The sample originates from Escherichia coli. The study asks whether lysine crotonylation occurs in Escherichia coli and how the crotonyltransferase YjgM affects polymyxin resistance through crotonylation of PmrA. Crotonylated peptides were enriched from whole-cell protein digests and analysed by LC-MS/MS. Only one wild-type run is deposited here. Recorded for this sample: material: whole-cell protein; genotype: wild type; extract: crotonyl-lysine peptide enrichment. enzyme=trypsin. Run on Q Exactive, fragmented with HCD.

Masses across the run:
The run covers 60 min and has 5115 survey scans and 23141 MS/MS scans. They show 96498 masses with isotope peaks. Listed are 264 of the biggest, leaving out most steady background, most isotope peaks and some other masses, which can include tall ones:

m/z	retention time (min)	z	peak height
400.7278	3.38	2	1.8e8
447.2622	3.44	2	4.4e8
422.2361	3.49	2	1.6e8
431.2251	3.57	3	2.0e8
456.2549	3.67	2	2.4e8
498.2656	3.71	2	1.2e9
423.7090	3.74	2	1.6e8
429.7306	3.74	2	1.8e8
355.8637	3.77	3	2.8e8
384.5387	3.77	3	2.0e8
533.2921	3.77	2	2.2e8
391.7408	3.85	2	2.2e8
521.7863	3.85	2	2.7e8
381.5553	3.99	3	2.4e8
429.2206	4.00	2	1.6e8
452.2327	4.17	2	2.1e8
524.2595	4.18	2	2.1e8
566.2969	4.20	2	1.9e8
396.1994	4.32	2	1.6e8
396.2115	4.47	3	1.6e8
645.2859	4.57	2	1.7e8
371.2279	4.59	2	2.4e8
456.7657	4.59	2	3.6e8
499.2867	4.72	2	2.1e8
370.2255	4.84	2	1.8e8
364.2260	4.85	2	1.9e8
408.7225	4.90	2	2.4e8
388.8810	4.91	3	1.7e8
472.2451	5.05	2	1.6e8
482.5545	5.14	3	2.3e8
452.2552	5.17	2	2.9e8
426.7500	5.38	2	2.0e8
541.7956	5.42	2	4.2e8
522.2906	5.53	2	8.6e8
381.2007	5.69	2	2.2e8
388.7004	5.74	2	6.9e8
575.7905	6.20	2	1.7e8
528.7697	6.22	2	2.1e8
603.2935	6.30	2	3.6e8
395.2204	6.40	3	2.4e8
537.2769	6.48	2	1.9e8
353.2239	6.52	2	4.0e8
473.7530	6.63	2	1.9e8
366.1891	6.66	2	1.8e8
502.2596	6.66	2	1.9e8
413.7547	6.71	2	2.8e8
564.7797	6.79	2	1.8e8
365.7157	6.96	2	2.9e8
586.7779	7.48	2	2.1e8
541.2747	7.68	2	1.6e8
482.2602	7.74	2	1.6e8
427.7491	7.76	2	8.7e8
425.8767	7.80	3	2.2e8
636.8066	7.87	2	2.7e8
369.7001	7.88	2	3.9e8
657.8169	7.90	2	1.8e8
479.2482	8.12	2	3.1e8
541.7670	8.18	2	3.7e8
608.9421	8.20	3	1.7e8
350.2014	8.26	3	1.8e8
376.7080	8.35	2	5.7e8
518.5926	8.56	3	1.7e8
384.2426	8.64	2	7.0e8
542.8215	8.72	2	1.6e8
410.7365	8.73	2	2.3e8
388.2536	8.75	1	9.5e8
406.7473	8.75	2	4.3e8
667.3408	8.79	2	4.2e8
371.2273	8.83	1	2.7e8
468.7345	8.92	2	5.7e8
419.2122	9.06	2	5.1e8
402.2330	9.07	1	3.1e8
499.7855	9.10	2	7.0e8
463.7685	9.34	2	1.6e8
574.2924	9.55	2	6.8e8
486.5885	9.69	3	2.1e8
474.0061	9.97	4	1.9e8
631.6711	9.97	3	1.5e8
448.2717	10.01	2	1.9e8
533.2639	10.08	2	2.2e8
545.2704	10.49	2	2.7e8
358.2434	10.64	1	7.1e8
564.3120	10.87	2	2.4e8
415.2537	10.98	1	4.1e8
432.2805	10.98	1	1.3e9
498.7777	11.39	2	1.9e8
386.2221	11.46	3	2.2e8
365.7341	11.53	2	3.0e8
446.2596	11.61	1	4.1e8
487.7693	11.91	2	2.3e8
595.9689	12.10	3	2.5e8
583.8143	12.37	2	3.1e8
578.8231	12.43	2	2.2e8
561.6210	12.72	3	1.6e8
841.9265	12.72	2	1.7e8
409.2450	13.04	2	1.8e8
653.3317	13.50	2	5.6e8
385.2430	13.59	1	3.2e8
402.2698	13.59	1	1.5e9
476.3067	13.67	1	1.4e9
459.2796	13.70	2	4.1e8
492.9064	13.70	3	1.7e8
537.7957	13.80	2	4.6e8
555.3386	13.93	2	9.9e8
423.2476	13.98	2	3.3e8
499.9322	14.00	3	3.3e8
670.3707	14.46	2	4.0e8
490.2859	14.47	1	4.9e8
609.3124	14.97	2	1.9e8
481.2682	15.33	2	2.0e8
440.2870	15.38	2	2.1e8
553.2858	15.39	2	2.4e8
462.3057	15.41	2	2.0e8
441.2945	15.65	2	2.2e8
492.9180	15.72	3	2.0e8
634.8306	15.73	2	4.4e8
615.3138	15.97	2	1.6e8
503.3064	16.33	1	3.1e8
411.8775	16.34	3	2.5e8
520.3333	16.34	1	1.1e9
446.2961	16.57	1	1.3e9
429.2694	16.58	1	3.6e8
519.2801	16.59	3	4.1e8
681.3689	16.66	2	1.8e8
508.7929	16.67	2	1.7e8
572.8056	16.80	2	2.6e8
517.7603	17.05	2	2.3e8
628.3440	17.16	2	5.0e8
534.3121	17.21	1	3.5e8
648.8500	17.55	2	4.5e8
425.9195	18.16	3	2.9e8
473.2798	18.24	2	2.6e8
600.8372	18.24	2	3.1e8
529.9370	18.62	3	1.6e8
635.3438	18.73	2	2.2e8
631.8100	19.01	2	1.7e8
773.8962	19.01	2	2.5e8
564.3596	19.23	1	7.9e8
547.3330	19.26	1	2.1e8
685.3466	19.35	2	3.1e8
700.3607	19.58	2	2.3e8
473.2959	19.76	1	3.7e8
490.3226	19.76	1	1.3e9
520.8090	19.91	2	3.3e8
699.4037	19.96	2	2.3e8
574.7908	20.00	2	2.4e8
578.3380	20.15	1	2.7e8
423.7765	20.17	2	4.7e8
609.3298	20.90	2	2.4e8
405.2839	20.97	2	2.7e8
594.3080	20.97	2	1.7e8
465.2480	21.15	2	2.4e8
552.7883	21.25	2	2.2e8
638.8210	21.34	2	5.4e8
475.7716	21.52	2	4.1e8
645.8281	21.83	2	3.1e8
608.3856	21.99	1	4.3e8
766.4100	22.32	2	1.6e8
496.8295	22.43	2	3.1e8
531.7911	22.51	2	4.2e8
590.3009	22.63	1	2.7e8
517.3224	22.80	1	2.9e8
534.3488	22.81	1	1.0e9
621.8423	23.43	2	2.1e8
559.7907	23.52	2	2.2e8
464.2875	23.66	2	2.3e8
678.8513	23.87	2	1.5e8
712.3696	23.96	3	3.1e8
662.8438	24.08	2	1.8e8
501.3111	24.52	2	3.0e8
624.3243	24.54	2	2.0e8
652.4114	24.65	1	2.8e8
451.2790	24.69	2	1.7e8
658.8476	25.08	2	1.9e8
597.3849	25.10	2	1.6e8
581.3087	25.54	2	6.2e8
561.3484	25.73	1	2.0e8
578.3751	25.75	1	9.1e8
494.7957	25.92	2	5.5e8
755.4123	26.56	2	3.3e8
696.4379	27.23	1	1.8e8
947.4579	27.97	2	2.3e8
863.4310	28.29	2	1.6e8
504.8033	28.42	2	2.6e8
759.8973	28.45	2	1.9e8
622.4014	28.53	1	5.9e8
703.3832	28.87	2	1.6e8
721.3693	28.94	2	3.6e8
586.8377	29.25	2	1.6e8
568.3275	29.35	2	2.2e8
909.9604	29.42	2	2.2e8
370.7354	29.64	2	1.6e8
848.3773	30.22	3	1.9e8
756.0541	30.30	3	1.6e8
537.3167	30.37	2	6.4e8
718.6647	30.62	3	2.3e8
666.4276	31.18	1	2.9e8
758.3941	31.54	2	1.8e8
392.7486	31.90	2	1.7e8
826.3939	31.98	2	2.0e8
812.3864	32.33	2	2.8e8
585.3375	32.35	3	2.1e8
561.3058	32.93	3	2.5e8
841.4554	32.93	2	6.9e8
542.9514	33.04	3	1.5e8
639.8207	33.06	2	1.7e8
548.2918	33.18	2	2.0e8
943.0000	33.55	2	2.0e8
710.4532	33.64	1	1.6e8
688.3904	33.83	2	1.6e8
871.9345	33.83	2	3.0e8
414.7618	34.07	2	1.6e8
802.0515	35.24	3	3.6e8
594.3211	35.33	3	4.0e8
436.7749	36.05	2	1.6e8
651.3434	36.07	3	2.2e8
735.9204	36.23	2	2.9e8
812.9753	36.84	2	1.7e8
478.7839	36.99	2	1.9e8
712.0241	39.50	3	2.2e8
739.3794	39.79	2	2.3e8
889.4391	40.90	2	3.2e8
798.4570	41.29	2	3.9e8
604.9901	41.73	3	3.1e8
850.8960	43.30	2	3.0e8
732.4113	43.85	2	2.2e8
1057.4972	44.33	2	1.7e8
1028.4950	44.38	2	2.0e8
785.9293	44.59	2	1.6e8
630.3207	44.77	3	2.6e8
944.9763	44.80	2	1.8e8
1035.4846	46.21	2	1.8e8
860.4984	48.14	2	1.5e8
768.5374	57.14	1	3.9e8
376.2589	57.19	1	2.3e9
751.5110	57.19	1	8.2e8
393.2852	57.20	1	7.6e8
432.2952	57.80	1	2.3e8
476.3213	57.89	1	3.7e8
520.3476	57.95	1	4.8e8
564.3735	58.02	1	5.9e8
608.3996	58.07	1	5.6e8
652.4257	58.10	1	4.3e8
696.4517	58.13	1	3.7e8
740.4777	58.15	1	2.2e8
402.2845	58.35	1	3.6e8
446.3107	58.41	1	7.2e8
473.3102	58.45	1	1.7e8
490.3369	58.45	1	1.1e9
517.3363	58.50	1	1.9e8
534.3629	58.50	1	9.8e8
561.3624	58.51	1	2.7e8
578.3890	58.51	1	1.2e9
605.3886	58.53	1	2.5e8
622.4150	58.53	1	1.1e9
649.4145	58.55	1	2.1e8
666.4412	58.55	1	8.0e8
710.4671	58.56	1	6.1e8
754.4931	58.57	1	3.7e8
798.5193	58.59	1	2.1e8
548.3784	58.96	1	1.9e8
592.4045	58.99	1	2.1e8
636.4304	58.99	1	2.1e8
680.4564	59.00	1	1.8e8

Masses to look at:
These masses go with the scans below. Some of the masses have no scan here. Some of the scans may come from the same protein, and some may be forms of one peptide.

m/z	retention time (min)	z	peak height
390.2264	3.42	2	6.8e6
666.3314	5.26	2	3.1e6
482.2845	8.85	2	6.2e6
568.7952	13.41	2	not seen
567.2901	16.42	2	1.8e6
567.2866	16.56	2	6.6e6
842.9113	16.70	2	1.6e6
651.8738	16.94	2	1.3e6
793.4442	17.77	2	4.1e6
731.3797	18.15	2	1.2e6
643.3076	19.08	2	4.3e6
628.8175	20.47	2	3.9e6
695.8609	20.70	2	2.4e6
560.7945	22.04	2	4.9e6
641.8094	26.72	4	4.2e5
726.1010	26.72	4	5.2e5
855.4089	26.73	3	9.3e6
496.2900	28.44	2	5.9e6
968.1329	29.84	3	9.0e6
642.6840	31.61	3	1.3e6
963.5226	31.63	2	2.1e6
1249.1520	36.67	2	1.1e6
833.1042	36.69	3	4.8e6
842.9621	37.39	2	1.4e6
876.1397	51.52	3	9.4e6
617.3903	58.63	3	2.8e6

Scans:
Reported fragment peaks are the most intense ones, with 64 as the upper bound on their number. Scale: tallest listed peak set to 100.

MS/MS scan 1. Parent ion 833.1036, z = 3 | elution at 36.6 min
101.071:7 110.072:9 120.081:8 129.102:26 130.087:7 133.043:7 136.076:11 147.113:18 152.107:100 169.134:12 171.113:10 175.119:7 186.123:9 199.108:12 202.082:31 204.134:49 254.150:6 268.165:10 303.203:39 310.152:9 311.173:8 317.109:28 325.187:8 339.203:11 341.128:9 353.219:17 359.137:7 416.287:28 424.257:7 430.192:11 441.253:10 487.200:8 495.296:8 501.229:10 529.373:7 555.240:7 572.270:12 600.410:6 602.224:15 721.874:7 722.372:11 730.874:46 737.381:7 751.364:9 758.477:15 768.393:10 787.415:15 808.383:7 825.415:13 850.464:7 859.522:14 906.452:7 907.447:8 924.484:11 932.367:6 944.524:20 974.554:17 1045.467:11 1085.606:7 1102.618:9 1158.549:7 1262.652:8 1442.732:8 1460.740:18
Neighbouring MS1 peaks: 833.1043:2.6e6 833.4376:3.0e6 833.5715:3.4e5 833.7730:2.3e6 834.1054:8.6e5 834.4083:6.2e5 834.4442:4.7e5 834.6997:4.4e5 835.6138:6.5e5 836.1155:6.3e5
Peaks accounted for:
147.113,y1
204.134,y2
303.203,y3
152.107,y3^2+
416.287,y4
529.373,y5
600.410,y6
758.477,y8
859.522,y9
974.554,y10
1102.618,y11
1262.652,y12
1460.740,y14
730.874,y14^2+
787.415,y15^2+
202.082,b2
317.109,b3
430.192,b4
501.229,b5
572.270,b6
768.393,b7
825.415,b8
924.484,b9
129.102,y1-H2O
130.087,y1-NH3
186.123,y2-H2O
1442.732,y14-H2O
721.874,y14-H2O^2+
722.372,y14-NH3^2+
555.240,b6-NH3
751.364,b7-NH3
808.383,b8-NH3
907.447,b9-NH3
171.113,PT-CO internal
199.108,PT internal
254.150,K(cr)G internal
268.165,AK(cr) internal
325.187,AK(cr)G internal
339.203,AAK(cr) internal
341.128,PTC(cam)-H2O internal
353.219,K(cr)GV internal
359.137,PTC(cam) internal
424.257,AK(cr)GV internal
487.200,PTC(cam)Q internal
602.224,PTC(cam)QD internal
101.071,immonium Q
133.043,immonium C(cam)
Hits:
- NSDIAAK(cr)GVLPTC(cam)QDTGTAIIVGK (secure, 99%)
From: Fumarate hydratase class I, aerobic (fumA, Q8X4P8)

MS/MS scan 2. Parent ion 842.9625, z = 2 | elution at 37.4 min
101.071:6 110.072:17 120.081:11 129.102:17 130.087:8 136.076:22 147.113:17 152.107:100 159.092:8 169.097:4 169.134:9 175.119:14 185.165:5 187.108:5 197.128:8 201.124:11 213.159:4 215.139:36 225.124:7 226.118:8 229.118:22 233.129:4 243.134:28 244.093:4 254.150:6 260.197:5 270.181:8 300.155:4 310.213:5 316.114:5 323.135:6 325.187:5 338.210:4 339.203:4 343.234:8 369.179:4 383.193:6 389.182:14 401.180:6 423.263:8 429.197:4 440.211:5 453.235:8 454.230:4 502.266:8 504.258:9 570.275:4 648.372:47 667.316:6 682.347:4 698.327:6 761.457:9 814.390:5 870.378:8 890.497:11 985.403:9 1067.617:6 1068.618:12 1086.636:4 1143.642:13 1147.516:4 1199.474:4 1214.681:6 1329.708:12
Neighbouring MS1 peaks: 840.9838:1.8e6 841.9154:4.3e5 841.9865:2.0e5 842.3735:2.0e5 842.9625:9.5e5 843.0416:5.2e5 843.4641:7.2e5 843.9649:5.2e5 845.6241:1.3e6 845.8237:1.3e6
Peaks accounted for:
147.113,y1
260.197,y2
423.263,y3
648.372,y5
761.457,y6
890.497,y7
1143.642,y9
1214.681,y10
1329.708,y11
243.134,b2
129.102,y1-H2O
130.087,y1-NH3
1068.618,y8-H2O
225.124,b2-H2O
338.210,b3-H2O
453.235,b4-H2O
215.139,a2
244.093,DAG internal
300.155,IDA internal
325.187,AGK(cr) internal
339.203,LPQ internal
383.193,GK(cr)E internal
389.182,PQY internal
440.211,DAGK(cr) internal
454.230,AGK(cr)E internal
502.266,LPQY internal
101.071,immonium Q
136.076,immonium Y
Hits:
- ELIDAGK(cr)ELPQYIK (secure, 99%)
From: a variant or close relative of Fumarate hydratase class I, aerobic (fumA, Q8X4P8)

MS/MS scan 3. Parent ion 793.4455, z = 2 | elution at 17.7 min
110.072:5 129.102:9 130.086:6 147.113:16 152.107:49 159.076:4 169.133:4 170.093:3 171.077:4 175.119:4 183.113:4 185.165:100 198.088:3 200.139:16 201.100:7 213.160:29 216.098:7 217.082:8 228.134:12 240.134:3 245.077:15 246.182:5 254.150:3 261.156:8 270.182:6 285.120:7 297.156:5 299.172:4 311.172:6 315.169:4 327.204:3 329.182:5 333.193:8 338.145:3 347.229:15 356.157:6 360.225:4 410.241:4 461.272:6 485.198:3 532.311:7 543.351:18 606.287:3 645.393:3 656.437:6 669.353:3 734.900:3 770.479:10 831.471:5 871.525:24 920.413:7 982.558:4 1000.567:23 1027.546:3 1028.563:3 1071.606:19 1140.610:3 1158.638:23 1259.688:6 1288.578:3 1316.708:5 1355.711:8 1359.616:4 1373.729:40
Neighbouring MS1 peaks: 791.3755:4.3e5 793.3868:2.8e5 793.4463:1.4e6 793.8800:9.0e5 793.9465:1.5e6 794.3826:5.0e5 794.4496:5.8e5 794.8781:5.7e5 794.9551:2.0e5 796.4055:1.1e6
Peaks accounted for:
147.113,y1
246.182,y2
347.229,y3
543.351,y4
656.437,y5
770.479,y6
871.525,y7
1000.567,y8
1071.606,y9
1158.638,y10
1259.688,y11
1316.708,y12
1373.729,y13
213.160,b2
270.182,b3
327.204,b4
129.102,y1-H2O
130.086,y1-NH3
982.558,y8-H2O
1355.711,y13-H2O
734.900,y14-H2O^2+
410.241,b5-H2O
185.165,a2
159.076,GT internal
198.088,TN-H2O internal
200.139,NL-CO internal
216.098,TN internal
228.134,NL internal
311.172,TNL-H2O internal
329.182,TNL internal
Hits:
- VIGGTSAETNLK(cr)TVK (probable, 90%)
From: Fumarate hydratase class I, aerobic (fumA, Q8X4P8) (or a close relative)

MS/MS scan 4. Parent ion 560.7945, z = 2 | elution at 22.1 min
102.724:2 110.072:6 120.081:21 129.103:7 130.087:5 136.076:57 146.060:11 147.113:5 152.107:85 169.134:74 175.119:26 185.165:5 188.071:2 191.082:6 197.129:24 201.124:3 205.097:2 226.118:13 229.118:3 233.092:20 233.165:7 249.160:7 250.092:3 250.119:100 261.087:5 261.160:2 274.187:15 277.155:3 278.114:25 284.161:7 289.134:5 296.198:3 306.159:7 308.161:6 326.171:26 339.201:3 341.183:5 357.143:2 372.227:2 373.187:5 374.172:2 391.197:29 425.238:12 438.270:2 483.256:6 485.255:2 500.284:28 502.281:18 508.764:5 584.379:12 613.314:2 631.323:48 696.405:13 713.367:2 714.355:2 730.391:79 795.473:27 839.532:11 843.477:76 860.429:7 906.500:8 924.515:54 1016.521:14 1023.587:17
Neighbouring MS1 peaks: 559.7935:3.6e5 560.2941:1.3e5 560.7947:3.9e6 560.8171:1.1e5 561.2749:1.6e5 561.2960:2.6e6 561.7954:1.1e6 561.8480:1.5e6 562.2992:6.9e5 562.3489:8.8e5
Peaks accounted for:
175.119,y1
306.159,y2
502.281,y3
631.323,y4
730.391,y5
843.477,y6
278.114,b2
391.197,b3
289.134,y2-NH3
485.255,y3-NH3
613.314,y4-H2O
713.367,y5-NH3
261.087,b2-NH3
373.187,b3-H2O
374.172,b3-NH3
250.119,a2
201.124,VE-CO internal
229.118,VE internal
249.160,YL-CO internal
277.155,YL internal
308.161,EK(cr)-H2O internal
326.171,EK(cr) internal
425.238,VEK(cr) internal
136.076,immonium Y
Hits:
- NYLVEK(cr)MR (secure, 99%)
From: Fumarate hydratase class I, aerobic (fumA, Q8X4P8)

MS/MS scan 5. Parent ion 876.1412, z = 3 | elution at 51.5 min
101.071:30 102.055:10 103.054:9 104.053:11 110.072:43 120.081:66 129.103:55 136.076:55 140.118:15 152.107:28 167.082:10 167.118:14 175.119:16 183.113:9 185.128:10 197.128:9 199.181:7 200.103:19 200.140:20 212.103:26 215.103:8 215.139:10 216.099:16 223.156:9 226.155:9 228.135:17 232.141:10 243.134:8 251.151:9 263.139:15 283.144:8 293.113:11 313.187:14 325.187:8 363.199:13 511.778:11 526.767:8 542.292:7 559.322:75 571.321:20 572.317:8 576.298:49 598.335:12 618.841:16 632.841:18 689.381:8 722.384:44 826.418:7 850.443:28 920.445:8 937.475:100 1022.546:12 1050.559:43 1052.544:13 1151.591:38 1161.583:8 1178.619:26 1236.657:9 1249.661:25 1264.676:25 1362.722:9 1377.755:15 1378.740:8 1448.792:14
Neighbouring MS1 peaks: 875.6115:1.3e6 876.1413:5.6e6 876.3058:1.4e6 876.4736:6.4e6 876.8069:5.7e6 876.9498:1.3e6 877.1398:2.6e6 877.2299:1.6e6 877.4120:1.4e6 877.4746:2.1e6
Peaks accounted for:
175.119,y1
363.199,y3
559.322,y5
722.384,y6
850.443,y7
937.475,y8
1050.559,y9
1178.619,y10
1249.661,y11
215.103,b2
598.335,b5
826.418,b7
1022.546,b8
511.778,b8^2+
1151.591,b9
576.298,b9^2+
1264.676,b10
632.841,b10^2+
1377.755,b11
689.381,b11^2+
1448.792,b12
542.292,y5-NH3
920.445,y8-NH3
1161.583,y10-NH3
185.128,LA internal
197.128,PV internal
200.103,AQ internal
200.140,LN-CO internal
215.139,EI-CO internal
216.099,SQ internal
228.135,LN internal
243.134,EI internal
313.187,LAQ internal
101.071,immonium Q
102.055,immonium E
104.053,immonium M
136.076,immonium Y
Hits:
- VDLNRPMK(cr)EILAQLSQYPVSTR (secure, 99%)
From: Fumarate hydratase class I, aerobic (fumA, Q8X4P8) (or a close relative)

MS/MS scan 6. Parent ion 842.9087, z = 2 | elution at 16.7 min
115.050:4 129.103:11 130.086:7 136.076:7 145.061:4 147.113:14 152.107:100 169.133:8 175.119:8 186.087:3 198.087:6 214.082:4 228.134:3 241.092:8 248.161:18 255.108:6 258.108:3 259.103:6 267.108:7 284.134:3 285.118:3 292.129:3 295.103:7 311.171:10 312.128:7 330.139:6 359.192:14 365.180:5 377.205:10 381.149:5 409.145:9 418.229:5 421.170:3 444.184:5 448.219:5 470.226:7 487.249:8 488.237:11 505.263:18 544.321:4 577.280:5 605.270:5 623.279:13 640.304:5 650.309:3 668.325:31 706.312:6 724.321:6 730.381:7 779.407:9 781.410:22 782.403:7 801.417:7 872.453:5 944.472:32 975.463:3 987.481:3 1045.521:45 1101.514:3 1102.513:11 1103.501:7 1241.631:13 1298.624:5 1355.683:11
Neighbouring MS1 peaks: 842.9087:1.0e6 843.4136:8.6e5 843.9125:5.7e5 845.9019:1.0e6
Peaks accounted for:
147.113,y1
248.161,y2
377.205,y3
505.263,y4
668.325,y5
781.410,y6
944.472,y7
1045.521,y8
1241.631,y9
1355.683,y10
115.050,b2
259.103,b4
330.139,b5
444.184,b6
640.304,b7
129.103,y1-H2O
130.086,y1-NH3
359.192,y3-H2O
487.249,y4-H2O
488.237,y4-NH3
650.309,y5-H2O
241.092,b4-H2O
312.128,b5-H2O
623.279,b7-NH3
724.321,b8-NH3
145.061,GS internal
186.087,AN internal
258.108,QE internal
292.129,YQ internal
311.171,NK(cr) internal
421.170,YQE internal
136.076,immonium Y
Hits:
- GGGSANK(cr)TYLYQETK (secure, 99%)
From: Fumarate hydratase class I, aerobic (fumA, Q8X4P8) (or a close relative)

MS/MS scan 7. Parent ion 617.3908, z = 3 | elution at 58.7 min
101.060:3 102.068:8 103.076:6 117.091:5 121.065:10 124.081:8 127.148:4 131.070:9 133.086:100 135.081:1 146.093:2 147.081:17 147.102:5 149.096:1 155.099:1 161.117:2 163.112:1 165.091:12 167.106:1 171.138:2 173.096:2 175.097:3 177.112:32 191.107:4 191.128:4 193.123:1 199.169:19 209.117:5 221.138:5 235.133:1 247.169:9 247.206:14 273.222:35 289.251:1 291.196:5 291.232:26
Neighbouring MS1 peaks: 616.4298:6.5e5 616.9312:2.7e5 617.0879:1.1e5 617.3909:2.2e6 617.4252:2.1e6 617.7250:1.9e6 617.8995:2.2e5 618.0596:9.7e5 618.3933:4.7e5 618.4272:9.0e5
Peaks accounted for: no assignments
Hits: unidentified

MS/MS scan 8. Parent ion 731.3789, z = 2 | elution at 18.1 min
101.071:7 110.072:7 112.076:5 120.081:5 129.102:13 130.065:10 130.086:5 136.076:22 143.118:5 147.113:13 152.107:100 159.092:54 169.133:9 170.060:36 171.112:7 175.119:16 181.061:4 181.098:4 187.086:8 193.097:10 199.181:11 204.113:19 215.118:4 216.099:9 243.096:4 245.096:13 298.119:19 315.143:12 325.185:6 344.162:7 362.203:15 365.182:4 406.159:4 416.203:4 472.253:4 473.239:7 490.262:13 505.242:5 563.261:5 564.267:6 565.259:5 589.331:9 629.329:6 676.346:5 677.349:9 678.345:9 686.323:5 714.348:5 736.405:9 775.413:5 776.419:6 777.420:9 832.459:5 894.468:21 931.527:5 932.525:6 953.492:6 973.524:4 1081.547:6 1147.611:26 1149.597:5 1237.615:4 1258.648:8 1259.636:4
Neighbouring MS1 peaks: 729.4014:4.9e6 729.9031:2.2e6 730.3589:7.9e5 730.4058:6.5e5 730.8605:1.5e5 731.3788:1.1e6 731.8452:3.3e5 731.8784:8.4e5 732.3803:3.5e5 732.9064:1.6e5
Peaks accounted for:
147.113,y1
362.203,y3
490.262,y4
589.331,y5
736.405,y6
894.468,y8
1147.611,y10
315.143,b2
129.102,y1-H2O
130.086,y1-NH3
472.253,y4-H2O
473.239,y4-NH3
1258.648,y11-NH3
629.329,y11-H2O^2+
298.119,b2-NH3
101.071,immonium Q
120.081,immonium F
159.092,immonium W
Hits:
- WQGK(cr)GTFVQSQK (secure, 99%)
From: Probable fructoselysine utilization operon transcriptional repressor (frlR, Q8X835)

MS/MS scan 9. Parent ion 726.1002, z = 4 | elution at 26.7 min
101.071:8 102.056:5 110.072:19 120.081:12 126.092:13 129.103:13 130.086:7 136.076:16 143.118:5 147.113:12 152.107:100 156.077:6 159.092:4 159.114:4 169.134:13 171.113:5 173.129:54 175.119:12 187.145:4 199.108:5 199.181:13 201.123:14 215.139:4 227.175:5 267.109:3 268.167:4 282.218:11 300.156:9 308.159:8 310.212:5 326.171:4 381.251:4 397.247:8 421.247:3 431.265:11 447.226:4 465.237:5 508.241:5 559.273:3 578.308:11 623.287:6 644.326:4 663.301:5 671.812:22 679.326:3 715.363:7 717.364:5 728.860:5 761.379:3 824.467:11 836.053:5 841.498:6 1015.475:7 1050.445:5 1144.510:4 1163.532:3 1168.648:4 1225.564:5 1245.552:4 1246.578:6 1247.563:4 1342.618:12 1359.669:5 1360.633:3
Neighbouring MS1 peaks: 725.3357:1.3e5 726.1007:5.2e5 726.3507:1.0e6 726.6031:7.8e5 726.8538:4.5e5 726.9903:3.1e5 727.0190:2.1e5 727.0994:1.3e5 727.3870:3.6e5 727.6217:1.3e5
Peaks accounted for:
175.119,y1
578.308,y5
715.363,y6
1015.475,y9
508.241,y9^2+
1144.510,y10
1245.552,y11
623.287,y11^2+
1342.618,y12
671.812,y12^2+
201.123,b2
397.247,b3
663.301,y12-NH3^2+
1246.578,b22-NH3^2+
173.129,a2
381.251,K(cr)LA internal
101.071,immonium Q
102.056,immonium E
110.072,immonium H
120.081,immonium F
136.076,immonium Y
Hits:
- TVK(cr)LASAHYYDELPTEGNEHGQAFR (probable, 90%)
From: a variant or close relative of Fumarate hydratase class I, aerobic (fumA, Q8X4P8)

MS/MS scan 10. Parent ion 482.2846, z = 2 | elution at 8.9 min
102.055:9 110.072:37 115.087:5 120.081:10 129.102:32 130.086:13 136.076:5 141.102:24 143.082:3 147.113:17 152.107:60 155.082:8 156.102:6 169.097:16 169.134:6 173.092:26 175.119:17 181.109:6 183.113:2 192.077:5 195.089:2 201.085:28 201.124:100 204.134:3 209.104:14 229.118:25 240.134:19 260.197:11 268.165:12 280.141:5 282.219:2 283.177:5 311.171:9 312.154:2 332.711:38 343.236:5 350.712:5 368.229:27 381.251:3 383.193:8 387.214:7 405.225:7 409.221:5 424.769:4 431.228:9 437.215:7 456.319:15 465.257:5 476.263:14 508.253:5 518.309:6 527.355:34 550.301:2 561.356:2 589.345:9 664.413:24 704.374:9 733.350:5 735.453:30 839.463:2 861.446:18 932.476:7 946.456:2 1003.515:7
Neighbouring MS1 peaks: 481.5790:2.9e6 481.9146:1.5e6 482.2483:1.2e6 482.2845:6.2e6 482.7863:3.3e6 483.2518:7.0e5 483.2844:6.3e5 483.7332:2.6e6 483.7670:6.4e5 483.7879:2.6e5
Peaks accounted for:
147.113,y1
260.197,y2
456.319,y3
527.355,y4
664.413,y5
332.711,y5^2+
735.453,y6
368.229,y6^2+
424.769,y7^2+
229.118,b2
437.215,b4
508.253,b5
704.374,b6
129.102,y1-H2O
130.086,y1-NH3
201.124,a2
409.221,a4
181.109,AH-CO internal
209.104,AH internal
268.165,AK(cr) internal
280.141,AHA internal
381.251,AK(cr)L internal
405.225,HAK(cr) internal
476.263,AHAK(cr) internal
518.309,HAK(cr)L internal
110.072,immonium H
Hits:
- DIAHAK(cr)LK (secure, 98%)
From: Fumarate hydratase class I, aerobic (fumA, Q8X4P8) (or a close relative)

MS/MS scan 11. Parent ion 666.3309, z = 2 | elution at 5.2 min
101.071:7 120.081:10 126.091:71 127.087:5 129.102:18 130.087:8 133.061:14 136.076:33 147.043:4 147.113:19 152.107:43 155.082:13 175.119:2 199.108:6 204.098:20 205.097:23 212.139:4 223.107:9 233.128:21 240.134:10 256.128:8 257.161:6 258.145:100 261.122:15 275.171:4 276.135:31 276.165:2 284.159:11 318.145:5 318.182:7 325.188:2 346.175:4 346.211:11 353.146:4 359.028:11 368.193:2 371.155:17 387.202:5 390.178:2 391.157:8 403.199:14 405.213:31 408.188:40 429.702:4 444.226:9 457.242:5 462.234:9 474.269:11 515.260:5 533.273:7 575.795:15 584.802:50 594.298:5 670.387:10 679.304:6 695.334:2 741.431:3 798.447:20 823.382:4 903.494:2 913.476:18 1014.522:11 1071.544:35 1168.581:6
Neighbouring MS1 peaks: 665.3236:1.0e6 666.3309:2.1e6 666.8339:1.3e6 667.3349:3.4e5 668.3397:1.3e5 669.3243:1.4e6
Peaks accounted for:
147.113,y1
275.171,y2
346.211,y3
474.269,y4
670.387,y5
741.431,y6
798.447,y7
913.476,y8
457.242,y8^2+
1014.522,y9
1071.544,y10
1168.581,y11
584.802,y11^2+
261.122,b2
318.145,b3
429.702,b8^2+
129.102,y1-H2O
130.087,y1-NH3
257.161,y2-H2O
258.145,y2-NH3
575.795,y11-H2O^2+
233.128,a2
127.087,PG-CO internal
155.082,PG internal
256.128,PGT internal
325.188,K(cr)Q internal
371.155,PGTD internal
101.071,immonium Q
136.076,immonium Y
Hits:
- YPGTDGAK(cr)QAQK (secure, 99%)
From: Cell division coordinator CpoB (cpoB, P45955)

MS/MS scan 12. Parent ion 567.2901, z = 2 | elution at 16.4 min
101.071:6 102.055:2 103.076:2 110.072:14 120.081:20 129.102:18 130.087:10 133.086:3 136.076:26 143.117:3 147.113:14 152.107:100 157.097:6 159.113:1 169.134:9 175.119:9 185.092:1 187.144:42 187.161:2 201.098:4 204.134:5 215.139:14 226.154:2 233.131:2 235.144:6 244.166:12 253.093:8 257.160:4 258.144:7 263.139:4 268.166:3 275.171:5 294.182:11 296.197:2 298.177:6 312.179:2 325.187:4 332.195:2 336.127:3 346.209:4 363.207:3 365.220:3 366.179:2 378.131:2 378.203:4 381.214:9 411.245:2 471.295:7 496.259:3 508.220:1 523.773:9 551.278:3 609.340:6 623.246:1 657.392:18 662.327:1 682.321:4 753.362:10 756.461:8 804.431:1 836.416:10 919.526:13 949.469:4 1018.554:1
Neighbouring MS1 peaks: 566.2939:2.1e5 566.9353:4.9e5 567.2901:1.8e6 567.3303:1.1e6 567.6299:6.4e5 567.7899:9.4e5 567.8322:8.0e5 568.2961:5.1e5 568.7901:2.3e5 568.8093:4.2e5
Peaks accounted for:
147.113,y1
294.182,y2
496.259,y4
682.321,y6
753.362,y7
523.773,y9^2+
185.092,b2
381.214,b3
129.102,y1-H2O
130.087,y1-NH3
363.207,b3-H2O
157.097,a2
120.081,immonium F
Hits:
- SPK(cr)AADAMFK (probable, 90%)
From: Cell division coordinator CpoB (cpoB, P45955)

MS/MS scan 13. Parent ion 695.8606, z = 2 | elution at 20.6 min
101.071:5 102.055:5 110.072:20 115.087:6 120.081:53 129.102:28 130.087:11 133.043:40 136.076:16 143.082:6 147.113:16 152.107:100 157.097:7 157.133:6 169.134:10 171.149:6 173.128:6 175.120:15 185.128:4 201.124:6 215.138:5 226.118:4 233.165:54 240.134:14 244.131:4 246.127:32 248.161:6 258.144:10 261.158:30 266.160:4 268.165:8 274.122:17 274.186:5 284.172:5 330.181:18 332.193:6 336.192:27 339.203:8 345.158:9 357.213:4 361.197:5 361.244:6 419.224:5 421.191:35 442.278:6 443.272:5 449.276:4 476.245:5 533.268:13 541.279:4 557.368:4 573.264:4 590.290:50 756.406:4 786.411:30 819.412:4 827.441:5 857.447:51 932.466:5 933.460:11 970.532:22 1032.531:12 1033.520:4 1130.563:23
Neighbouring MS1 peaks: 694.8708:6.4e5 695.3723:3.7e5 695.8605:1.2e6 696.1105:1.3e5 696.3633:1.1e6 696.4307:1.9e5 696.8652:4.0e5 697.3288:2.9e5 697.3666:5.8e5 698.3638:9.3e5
Peaks accounted for:
147.113,y1
332.193,y3
419.224,y4
476.245,y5
533.268,y6
590.290,y7
786.411,y8
857.447,y9
970.532,y10
261.158,b2
421.191,b3
1130.563,b11
129.102,y1-H2O
130.087,y1-NH3
244.131,y2-NH3
573.264,y7-NH3
233.165,a2
157.133,IA-CO internal
185.128,IA internal
246.127,LC(cam)-CO internal
268.165,AK(cr) internal
274.122,LC(cam) internal
345.158,C(cam)IA internal
541.279,C(cam)IAK(cr) internal
120.081,immonium F
133.043,immonium C(cam)
Hits:
- FLC(cam)IAK(cr)GGGSANK (secure, 99%)
From: Fumarate hydratase class I, aerobic (fumA, Q8X4P8)

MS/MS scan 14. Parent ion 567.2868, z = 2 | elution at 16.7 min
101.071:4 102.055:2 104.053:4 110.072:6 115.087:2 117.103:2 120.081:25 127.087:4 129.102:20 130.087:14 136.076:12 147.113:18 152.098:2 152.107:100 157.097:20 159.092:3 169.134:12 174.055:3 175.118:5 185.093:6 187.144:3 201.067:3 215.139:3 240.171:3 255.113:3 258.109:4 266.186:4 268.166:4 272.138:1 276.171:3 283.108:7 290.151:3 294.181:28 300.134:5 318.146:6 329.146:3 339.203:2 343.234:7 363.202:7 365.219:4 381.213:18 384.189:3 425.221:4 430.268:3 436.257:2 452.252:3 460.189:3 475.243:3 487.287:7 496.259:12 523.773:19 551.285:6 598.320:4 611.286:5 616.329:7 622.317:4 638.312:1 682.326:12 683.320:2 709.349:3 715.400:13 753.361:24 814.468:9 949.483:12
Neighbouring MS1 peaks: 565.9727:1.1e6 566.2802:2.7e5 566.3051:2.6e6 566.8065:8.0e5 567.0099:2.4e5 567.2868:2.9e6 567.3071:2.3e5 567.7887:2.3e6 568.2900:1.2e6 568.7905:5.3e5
Same precursor as scan 12 and at about the same time. Shared peaks include that scan's b2, b3, y1, y2, y4, y6, y7 and y9^2+.
Peaks accounted for:
147.113,y1
294.181,y2
425.221,y3
496.259,y4
611.286,y5
682.326,y6
753.361,y7
949.483,y8
475.243,y8^2+
523.773,y9^2+
185.093,b2
381.213,b3
452.252,b4
638.312,b6
709.349,b7
129.102,y1-H2O
130.087,y1-NH3
276.171,y2-H2O
363.202,b3-H2O
157.097,a2
240.171,K(cr)A-CO internal
258.109,AAD internal
268.166,K(cr)A internal
329.146,AADA internal
339.203,K(cr)AA internal
365.219,PK(cr)A internal
436.257,PK(cr)AA internal
551.285,PK(cr)AAD internal
622.317,PK(cr)AADA internal
104.053,immonium M
120.081,immonium F
Hits:
- SPK(cr)AADAMFK (secure, 99%)
From: Cell division coordinator CpoB (cpoB, P45955)

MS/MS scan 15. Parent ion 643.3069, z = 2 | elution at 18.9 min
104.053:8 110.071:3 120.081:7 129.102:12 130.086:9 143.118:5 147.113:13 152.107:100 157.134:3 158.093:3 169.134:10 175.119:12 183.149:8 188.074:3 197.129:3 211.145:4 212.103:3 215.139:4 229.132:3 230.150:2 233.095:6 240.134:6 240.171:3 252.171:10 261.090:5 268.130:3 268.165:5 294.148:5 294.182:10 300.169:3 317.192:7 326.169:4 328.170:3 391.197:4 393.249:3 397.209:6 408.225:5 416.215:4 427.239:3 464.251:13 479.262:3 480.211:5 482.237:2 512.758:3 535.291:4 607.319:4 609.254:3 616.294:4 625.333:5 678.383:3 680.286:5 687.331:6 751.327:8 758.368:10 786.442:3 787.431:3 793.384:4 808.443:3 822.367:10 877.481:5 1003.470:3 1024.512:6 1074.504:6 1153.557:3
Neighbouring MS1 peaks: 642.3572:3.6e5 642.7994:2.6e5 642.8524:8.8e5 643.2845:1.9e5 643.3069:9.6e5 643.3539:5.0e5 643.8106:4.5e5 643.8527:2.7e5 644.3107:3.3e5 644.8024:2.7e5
Peaks accounted for: no assignments
Hits: unknown

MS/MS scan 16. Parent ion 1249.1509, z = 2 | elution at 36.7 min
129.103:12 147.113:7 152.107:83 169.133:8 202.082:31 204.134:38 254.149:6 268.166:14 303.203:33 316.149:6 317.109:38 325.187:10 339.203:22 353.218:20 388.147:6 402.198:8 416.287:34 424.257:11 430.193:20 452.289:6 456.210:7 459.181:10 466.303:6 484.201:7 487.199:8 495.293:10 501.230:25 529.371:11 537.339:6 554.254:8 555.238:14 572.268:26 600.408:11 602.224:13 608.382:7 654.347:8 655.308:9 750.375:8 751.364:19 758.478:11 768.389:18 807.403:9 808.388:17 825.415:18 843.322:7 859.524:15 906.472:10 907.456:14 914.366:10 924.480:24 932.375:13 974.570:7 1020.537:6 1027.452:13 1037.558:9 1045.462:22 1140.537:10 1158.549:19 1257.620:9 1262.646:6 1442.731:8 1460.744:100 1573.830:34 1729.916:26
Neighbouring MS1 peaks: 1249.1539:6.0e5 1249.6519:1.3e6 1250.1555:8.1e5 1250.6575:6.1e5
The same neutral mass as scan 1, at another charge and at about the same time. Recurring here: that scan's y3, y4, y5, y6, y8, y9, y12 and y14.
Peaks accounted for:
147.113,y1
204.134,y2
303.203,y3
416.287,y4
529.371,y5
600.408,y6
758.478,y8
859.524,y9
1262.646,y12
1460.744,y14
1573.830,y15
1729.916,y17
202.082,b2
317.109,b3
430.193,b4
501.230,b5
572.268,b6
768.389,b7
825.415,b8
924.480,b9
1037.558,b10
129.103,y1-H2O
1442.731,y14-H2O
484.201,b5-NH3
554.254,b6-H2O
555.238,b6-NH3
750.375,b7-H2O
751.364,b7-NH3
807.403,b8-H2O
808.388,b8-NH3
906.472,b9-H2O
907.456,b9-NH3
1020.537,b10-NH3
402.198,a4
254.149,K(cr)G internal
268.166,AK(cr) internal
316.149,SDI internal
325.187,AK(cr)G internal
339.203,AAK(cr) internal
353.218,K(cr)GV internal
424.257,AK(cr)GV internal
452.289,IAAK(cr) internal
466.303,K(cr)GVL internal
487.199,PTC(cam)Q internal
602.224,PTC(cam)QD internal
Hits:
- NSDIAAK(cr)GVLPTC(cam)QDTGTAIIVGK (secure, 99%)
From: Fumarate hydratase class I, aerobic (fumA, Q8X4P8)

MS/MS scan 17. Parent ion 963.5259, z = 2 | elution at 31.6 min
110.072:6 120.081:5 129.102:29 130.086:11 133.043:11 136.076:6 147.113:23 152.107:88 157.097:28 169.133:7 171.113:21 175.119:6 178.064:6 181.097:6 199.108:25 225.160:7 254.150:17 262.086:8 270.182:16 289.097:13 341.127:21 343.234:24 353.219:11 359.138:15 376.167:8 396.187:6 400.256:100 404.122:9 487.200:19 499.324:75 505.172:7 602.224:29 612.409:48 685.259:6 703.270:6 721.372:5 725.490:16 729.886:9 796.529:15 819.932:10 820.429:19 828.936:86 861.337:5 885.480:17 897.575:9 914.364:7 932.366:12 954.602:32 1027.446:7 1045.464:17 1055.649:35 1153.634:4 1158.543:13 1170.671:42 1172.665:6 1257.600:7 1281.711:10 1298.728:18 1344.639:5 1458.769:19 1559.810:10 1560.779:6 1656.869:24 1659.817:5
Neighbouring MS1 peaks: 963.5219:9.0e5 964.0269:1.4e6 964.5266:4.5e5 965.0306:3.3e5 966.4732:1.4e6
Peaks accounted for:
147.113,y1
343.234,y2
400.256,y3
499.324,y4
612.409,y5
725.490,y6
796.529,y7
897.575,y8
954.602,y9
1055.649,y10
1170.671,y11
1298.728,y12
1458.769,y13
729.886,y13^2+
1559.810,y14
1656.869,y15
828.936,y15^2+
885.480,y16^2+
157.097,b2
270.182,b3
130.086,y1-NH3
1281.711,y12-NH3
721.372,y13-NH3^2+
819.932,y15-H2O^2+
820.429,y15-NH3^2+
129.102,a2
171.113,PT-CO internal
181.097,PT-H2O internal
199.108,PT internal
254.150,GK(cr) internal
262.086,TC(cam) internal
289.097,C(cam)Q internal
341.127,PTC(cam)-H2O internal
353.219,VGK(cr) internal
359.138,PTC(cam) internal
404.122,C(cam)QD internal
487.200,PTC(cam)Q internal
505.172,TC(cam)QD internal
602.224,PTC(cam)QD internal
703.270,PTC(cam)QDT internal
133.043,immonium C(cam)
Hits:
- GVLPTC(cam)QDTGTAIIVGK(cr)K (secure, 99%)
From: Fumarate hydratase class I, aerobic (fumA, Q8X4P8) (or a close relative)

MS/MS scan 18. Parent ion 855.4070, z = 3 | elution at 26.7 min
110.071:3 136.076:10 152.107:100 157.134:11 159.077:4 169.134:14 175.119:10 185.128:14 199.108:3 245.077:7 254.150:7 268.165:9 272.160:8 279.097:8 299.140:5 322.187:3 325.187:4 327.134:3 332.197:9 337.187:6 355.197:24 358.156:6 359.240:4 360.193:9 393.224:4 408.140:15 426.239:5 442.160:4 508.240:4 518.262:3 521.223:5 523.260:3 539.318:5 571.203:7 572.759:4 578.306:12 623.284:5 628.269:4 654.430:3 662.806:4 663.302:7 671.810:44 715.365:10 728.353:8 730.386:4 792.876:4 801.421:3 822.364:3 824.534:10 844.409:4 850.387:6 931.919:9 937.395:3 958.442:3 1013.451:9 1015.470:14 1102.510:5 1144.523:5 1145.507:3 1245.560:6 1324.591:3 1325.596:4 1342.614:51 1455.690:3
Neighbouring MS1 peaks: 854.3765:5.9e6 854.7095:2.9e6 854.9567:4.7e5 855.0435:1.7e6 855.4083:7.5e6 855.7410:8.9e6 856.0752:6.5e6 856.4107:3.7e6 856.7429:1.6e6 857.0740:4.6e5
Peaks accounted for:
175.119,y1
322.187,y2
393.224,y3
578.306,y5
715.365,y6
844.409,y7
958.442,y8
1015.470,y9
508.240,y9^2+
1144.523,y10
572.759,y10^2+
1245.560,y11
623.284,y11^2+
1342.614,y12
671.810,y12^2+
1455.690,y13
728.353,y13^2+
792.876,y14^2+
850.387,y15^2+
931.919,y16^2+
1013.451,y17^2+
185.128,b2
272.160,b3
539.318,b5
1325.596,y12-NH3
662.806,y12-H2O^2+
663.302,y12-NH3^2+
1102.510,y18-H2O^2+
254.150,b3-H2O
325.187,b4-H2O
157.134,a2
159.077,AS internal
199.108,PT internal
245.077,DE internal
268.165,AK(cr) internal
279.097,YD internal
299.140,YY-CO internal
327.134,YY internal
332.197,K(cr)Y-CO internal
337.187,SAK(cr)-H2O internal
355.197,SAK(cr) internal
360.193,K(cr)Y internal
408.140,YDE internal
442.160,YYD internal
518.262,SAK(cr)Y internal
521.223,YDEL internal
571.203,YYDE internal
110.071,immonium H
136.076,immonium Y
Hits:
- LASAK(cr)YYDELPTEGNEHGQAFR (secure, 99%)
From: Fumarate hydratase class I, aerobic (fumA, Q8X4P8)

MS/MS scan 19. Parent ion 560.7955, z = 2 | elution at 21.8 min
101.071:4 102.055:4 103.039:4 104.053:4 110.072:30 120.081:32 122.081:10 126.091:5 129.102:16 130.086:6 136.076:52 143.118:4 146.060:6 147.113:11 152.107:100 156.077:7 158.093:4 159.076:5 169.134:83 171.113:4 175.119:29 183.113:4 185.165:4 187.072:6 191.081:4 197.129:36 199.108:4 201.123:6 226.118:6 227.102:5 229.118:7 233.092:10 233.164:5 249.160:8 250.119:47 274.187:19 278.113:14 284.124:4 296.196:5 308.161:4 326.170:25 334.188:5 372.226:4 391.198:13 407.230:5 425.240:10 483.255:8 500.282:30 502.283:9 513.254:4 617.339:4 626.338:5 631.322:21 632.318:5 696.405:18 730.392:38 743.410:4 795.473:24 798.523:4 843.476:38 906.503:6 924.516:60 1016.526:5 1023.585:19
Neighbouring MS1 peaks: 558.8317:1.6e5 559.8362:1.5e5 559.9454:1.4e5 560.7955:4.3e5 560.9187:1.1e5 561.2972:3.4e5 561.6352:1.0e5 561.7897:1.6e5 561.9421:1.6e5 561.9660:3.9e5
The same precursor as scan 4 and at about the same time. The peaks in common include scan 4's b2, b3, y1, y3, y4, y5 and y6.
Peaks accounted for:
175.119,y1
502.283,y3
631.322,y4
730.392,y5
843.476,y6
278.113,b2
391.198,b3
158.093,y1-NH3
250.119,a2
407.230,VEK(cr)-H2O internal
425.240,VEK(cr) internal
102.055,immonium E
104.053,immonium M
136.076,immonium Y
Hits:
- NYLVEK(cr)MR (secure, 99%)
From: Fumarate hydratase class I, aerobic (fumA, Q8X4P8)

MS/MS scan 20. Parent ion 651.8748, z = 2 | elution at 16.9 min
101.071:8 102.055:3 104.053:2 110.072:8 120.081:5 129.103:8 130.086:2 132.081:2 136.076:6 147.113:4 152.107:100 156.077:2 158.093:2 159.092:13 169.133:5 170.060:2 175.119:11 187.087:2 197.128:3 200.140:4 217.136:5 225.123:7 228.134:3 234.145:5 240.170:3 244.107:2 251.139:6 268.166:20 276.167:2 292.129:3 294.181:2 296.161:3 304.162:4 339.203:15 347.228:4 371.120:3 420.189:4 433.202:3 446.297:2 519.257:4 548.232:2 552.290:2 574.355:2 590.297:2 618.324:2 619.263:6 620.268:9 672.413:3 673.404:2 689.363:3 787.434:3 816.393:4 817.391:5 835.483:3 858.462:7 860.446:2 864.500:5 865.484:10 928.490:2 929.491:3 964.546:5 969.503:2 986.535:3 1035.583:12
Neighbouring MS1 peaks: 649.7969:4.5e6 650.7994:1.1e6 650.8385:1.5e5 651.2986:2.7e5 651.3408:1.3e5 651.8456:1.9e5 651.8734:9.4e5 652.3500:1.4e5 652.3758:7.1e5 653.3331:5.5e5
Peaks accounted for:
147.113,y1
234.145,y2
347.228,y3
446.297,y4
574.355,y5
865.484,y7
964.546,y8
1035.583,y9
268.166,b2
339.203,b3
129.103,y1-H2O
130.086,y1-NH3
251.139,b2-NH3
240.170,a2
420.189,YQQ internal
519.257,VYQQ internal
101.071,immonium Q
136.076,immonium Y
Hits:
- AK(cr)AVYQQVISK (secure, 99%)
From: Cell division coordinator CpoB (cpoB, P45955)

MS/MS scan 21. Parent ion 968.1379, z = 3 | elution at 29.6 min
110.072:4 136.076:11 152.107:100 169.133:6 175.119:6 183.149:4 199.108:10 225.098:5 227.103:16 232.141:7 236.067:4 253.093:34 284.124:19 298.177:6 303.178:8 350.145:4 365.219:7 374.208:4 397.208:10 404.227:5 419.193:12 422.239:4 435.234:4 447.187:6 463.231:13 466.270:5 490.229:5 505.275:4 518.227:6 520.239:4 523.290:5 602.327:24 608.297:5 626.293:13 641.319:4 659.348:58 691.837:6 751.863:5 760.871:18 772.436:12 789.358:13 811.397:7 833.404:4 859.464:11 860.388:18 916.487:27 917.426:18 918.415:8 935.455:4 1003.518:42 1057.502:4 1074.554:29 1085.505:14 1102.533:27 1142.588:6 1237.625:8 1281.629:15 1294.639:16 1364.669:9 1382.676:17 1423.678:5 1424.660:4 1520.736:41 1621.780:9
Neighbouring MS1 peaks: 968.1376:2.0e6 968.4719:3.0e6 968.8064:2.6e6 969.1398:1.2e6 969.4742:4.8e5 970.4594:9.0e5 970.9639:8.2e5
Peaks accounted for:
175.119,y1
232.141,y2
303.178,y3
404.227,y4
505.275,y5
602.327,y6
659.348,y7
772.436,y8
859.464,y9
916.487,y10
1003.518,y11
1074.554,y12
1237.625,y13
1294.639,y14
1423.678,y15
1520.736,y16
760.871,y16^2+
1621.780,y17
811.397,y17^2+
253.093,b2
350.145,b3
463.231,b4
626.293,b5
789.358,b6
860.388,b7
917.426,b8
1085.505,b10
1281.629,b11
641.319,b11^2+
1382.676,b12
691.837,b12^2+
833.404,b15^2+
751.863,y16-H2O^2+
225.098,a2
435.234,a4
199.108,TP internal
227.103,PE internal
284.124,PEG internal
298.177,K(cr)T internal
365.219,PAK(cr) internal
374.208,PIY internal
422.239,GPAK(cr) internal
447.187,PEGY internal
466.270,PAK(cr)T internal
518.227,PEGYA internal
110.072,immonium H
136.076,immonium Y
Hits:
- DHPIYYAGPAK(cr)TPEGYASGSLGPTTAGR (secure, 99%)
From: Fumarate hydratase class I, aerobic (fumA, Q8X4P8)

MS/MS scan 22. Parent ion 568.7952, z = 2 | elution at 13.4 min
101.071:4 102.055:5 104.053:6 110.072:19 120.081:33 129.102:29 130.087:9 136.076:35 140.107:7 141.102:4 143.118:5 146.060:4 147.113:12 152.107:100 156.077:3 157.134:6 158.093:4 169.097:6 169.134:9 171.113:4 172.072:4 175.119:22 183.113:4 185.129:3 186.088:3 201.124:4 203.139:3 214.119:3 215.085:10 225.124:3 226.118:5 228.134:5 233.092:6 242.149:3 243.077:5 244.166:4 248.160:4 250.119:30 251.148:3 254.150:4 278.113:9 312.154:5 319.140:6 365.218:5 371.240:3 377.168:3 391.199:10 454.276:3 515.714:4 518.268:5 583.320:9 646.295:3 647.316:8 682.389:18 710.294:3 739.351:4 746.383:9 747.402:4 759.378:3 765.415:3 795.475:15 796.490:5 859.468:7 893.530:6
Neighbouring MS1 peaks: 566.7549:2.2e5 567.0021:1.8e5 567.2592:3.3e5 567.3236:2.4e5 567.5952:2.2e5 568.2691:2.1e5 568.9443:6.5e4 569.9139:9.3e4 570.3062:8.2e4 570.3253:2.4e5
Compared with scan 19, this peptide measures about 16.00 Da heavier. Shared peaks include scan 19's b2, b3 and y1. Moved by the same mass: scan 19's y4 to 647.316, y5 to 746.383, y6 to 859.468.
Peaks accounted for:
175.119,y1
518.268,y3
647.316,y4
746.383,y5
859.468,y6
278.113,b2
391.199,b3
158.093,y1-NH3
454.276,y3-CH4SO
583.320,y4-CH4SO
682.389,y5-CH4SO
795.475,y6-CH4SO
250.119,a2
102.055,immonium E
104.053,immonium M
136.076,immonium Y
Hits:
- NYLVEK(cr)M(ox)R (probable, 90%)
From: Fumarate hydratase class I, aerobic (fumA, Q8X4P8)

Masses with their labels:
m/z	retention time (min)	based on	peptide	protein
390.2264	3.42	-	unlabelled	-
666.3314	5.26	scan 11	YPGTDGAK(cr)QAQK	cpoB
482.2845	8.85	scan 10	DIAHAK(cr)LK	fumA (or a close relative)
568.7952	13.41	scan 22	NYLVEK(cr)M(ox)R	fumA
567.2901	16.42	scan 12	SPK(cr)AADAMFK	cpoB
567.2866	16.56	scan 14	SPK(cr)AADAMFK	cpoB
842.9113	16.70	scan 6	GGGSANK(cr)TYLYQETK	fumA (or a close relative)
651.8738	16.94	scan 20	AK(cr)AVYQQVISK	cpoB
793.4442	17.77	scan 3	VIGGTSAETNLK(cr)TVK	fumA (or a close relative)
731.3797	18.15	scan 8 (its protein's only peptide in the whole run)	WQGK(cr)GTFVQSQK	frlR (rests on one peptide)
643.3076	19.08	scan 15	unlabelled	-
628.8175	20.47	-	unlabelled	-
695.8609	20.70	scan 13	FLC(cam)IAK(cr)GGGSANK	fumA
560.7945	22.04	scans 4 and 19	NYLVEK(cr)MR	fumA
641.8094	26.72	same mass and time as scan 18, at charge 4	LASAK(cr)YYDELPTEGNEHGQAFR	fumA
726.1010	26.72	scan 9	TVK(cr)LASAHYYDELPTEGNEHGQAFR	a variant or close relative of fumA
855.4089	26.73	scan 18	LASAK(cr)YYDELPTEGNEHGQAFR	fumA
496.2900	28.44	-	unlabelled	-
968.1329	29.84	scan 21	DHPIYYAGPAK(cr)TPEGYASGSLGPTTAGR	fumA
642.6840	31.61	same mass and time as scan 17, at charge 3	GVLPTC(cam)QDTGTAIIVGK(cr)K	fumA (or a close relative)
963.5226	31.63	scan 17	GVLPTC(cam)QDTGTAIIVGK(cr)K	fumA (or a close relative)
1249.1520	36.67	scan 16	NSDIAAK(cr)GVLPTC(cam)QDTGTAIIVGK	fumA
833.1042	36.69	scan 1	NSDIAAK(cr)GVLPTC(cam)QDTGTAIIVGK	fumA
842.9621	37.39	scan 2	ELIDAGK(cr)ELPQYIK	a variant or close relative of fumA
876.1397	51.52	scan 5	VDLNRPMK(cr)EILAQLSQYPVSTR	fumA (or a close relative)
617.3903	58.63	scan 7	unlabelled	-

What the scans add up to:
- Scans 1, 2, 3, 4, 5, 6, 9, 10, 13, 16, 17, 18, 19, 21 and 22: 12 peptides of Fumarate hydratase class I, aerobic (fumA, Q8X4P8) or of its close relatives.
- Scans 11, 12, 14 and 20: 3 peptides of Cell division coordinator CpoB (cpoB, P45955). These scans cover residues 213-222 and 236-258 of its 263 residues.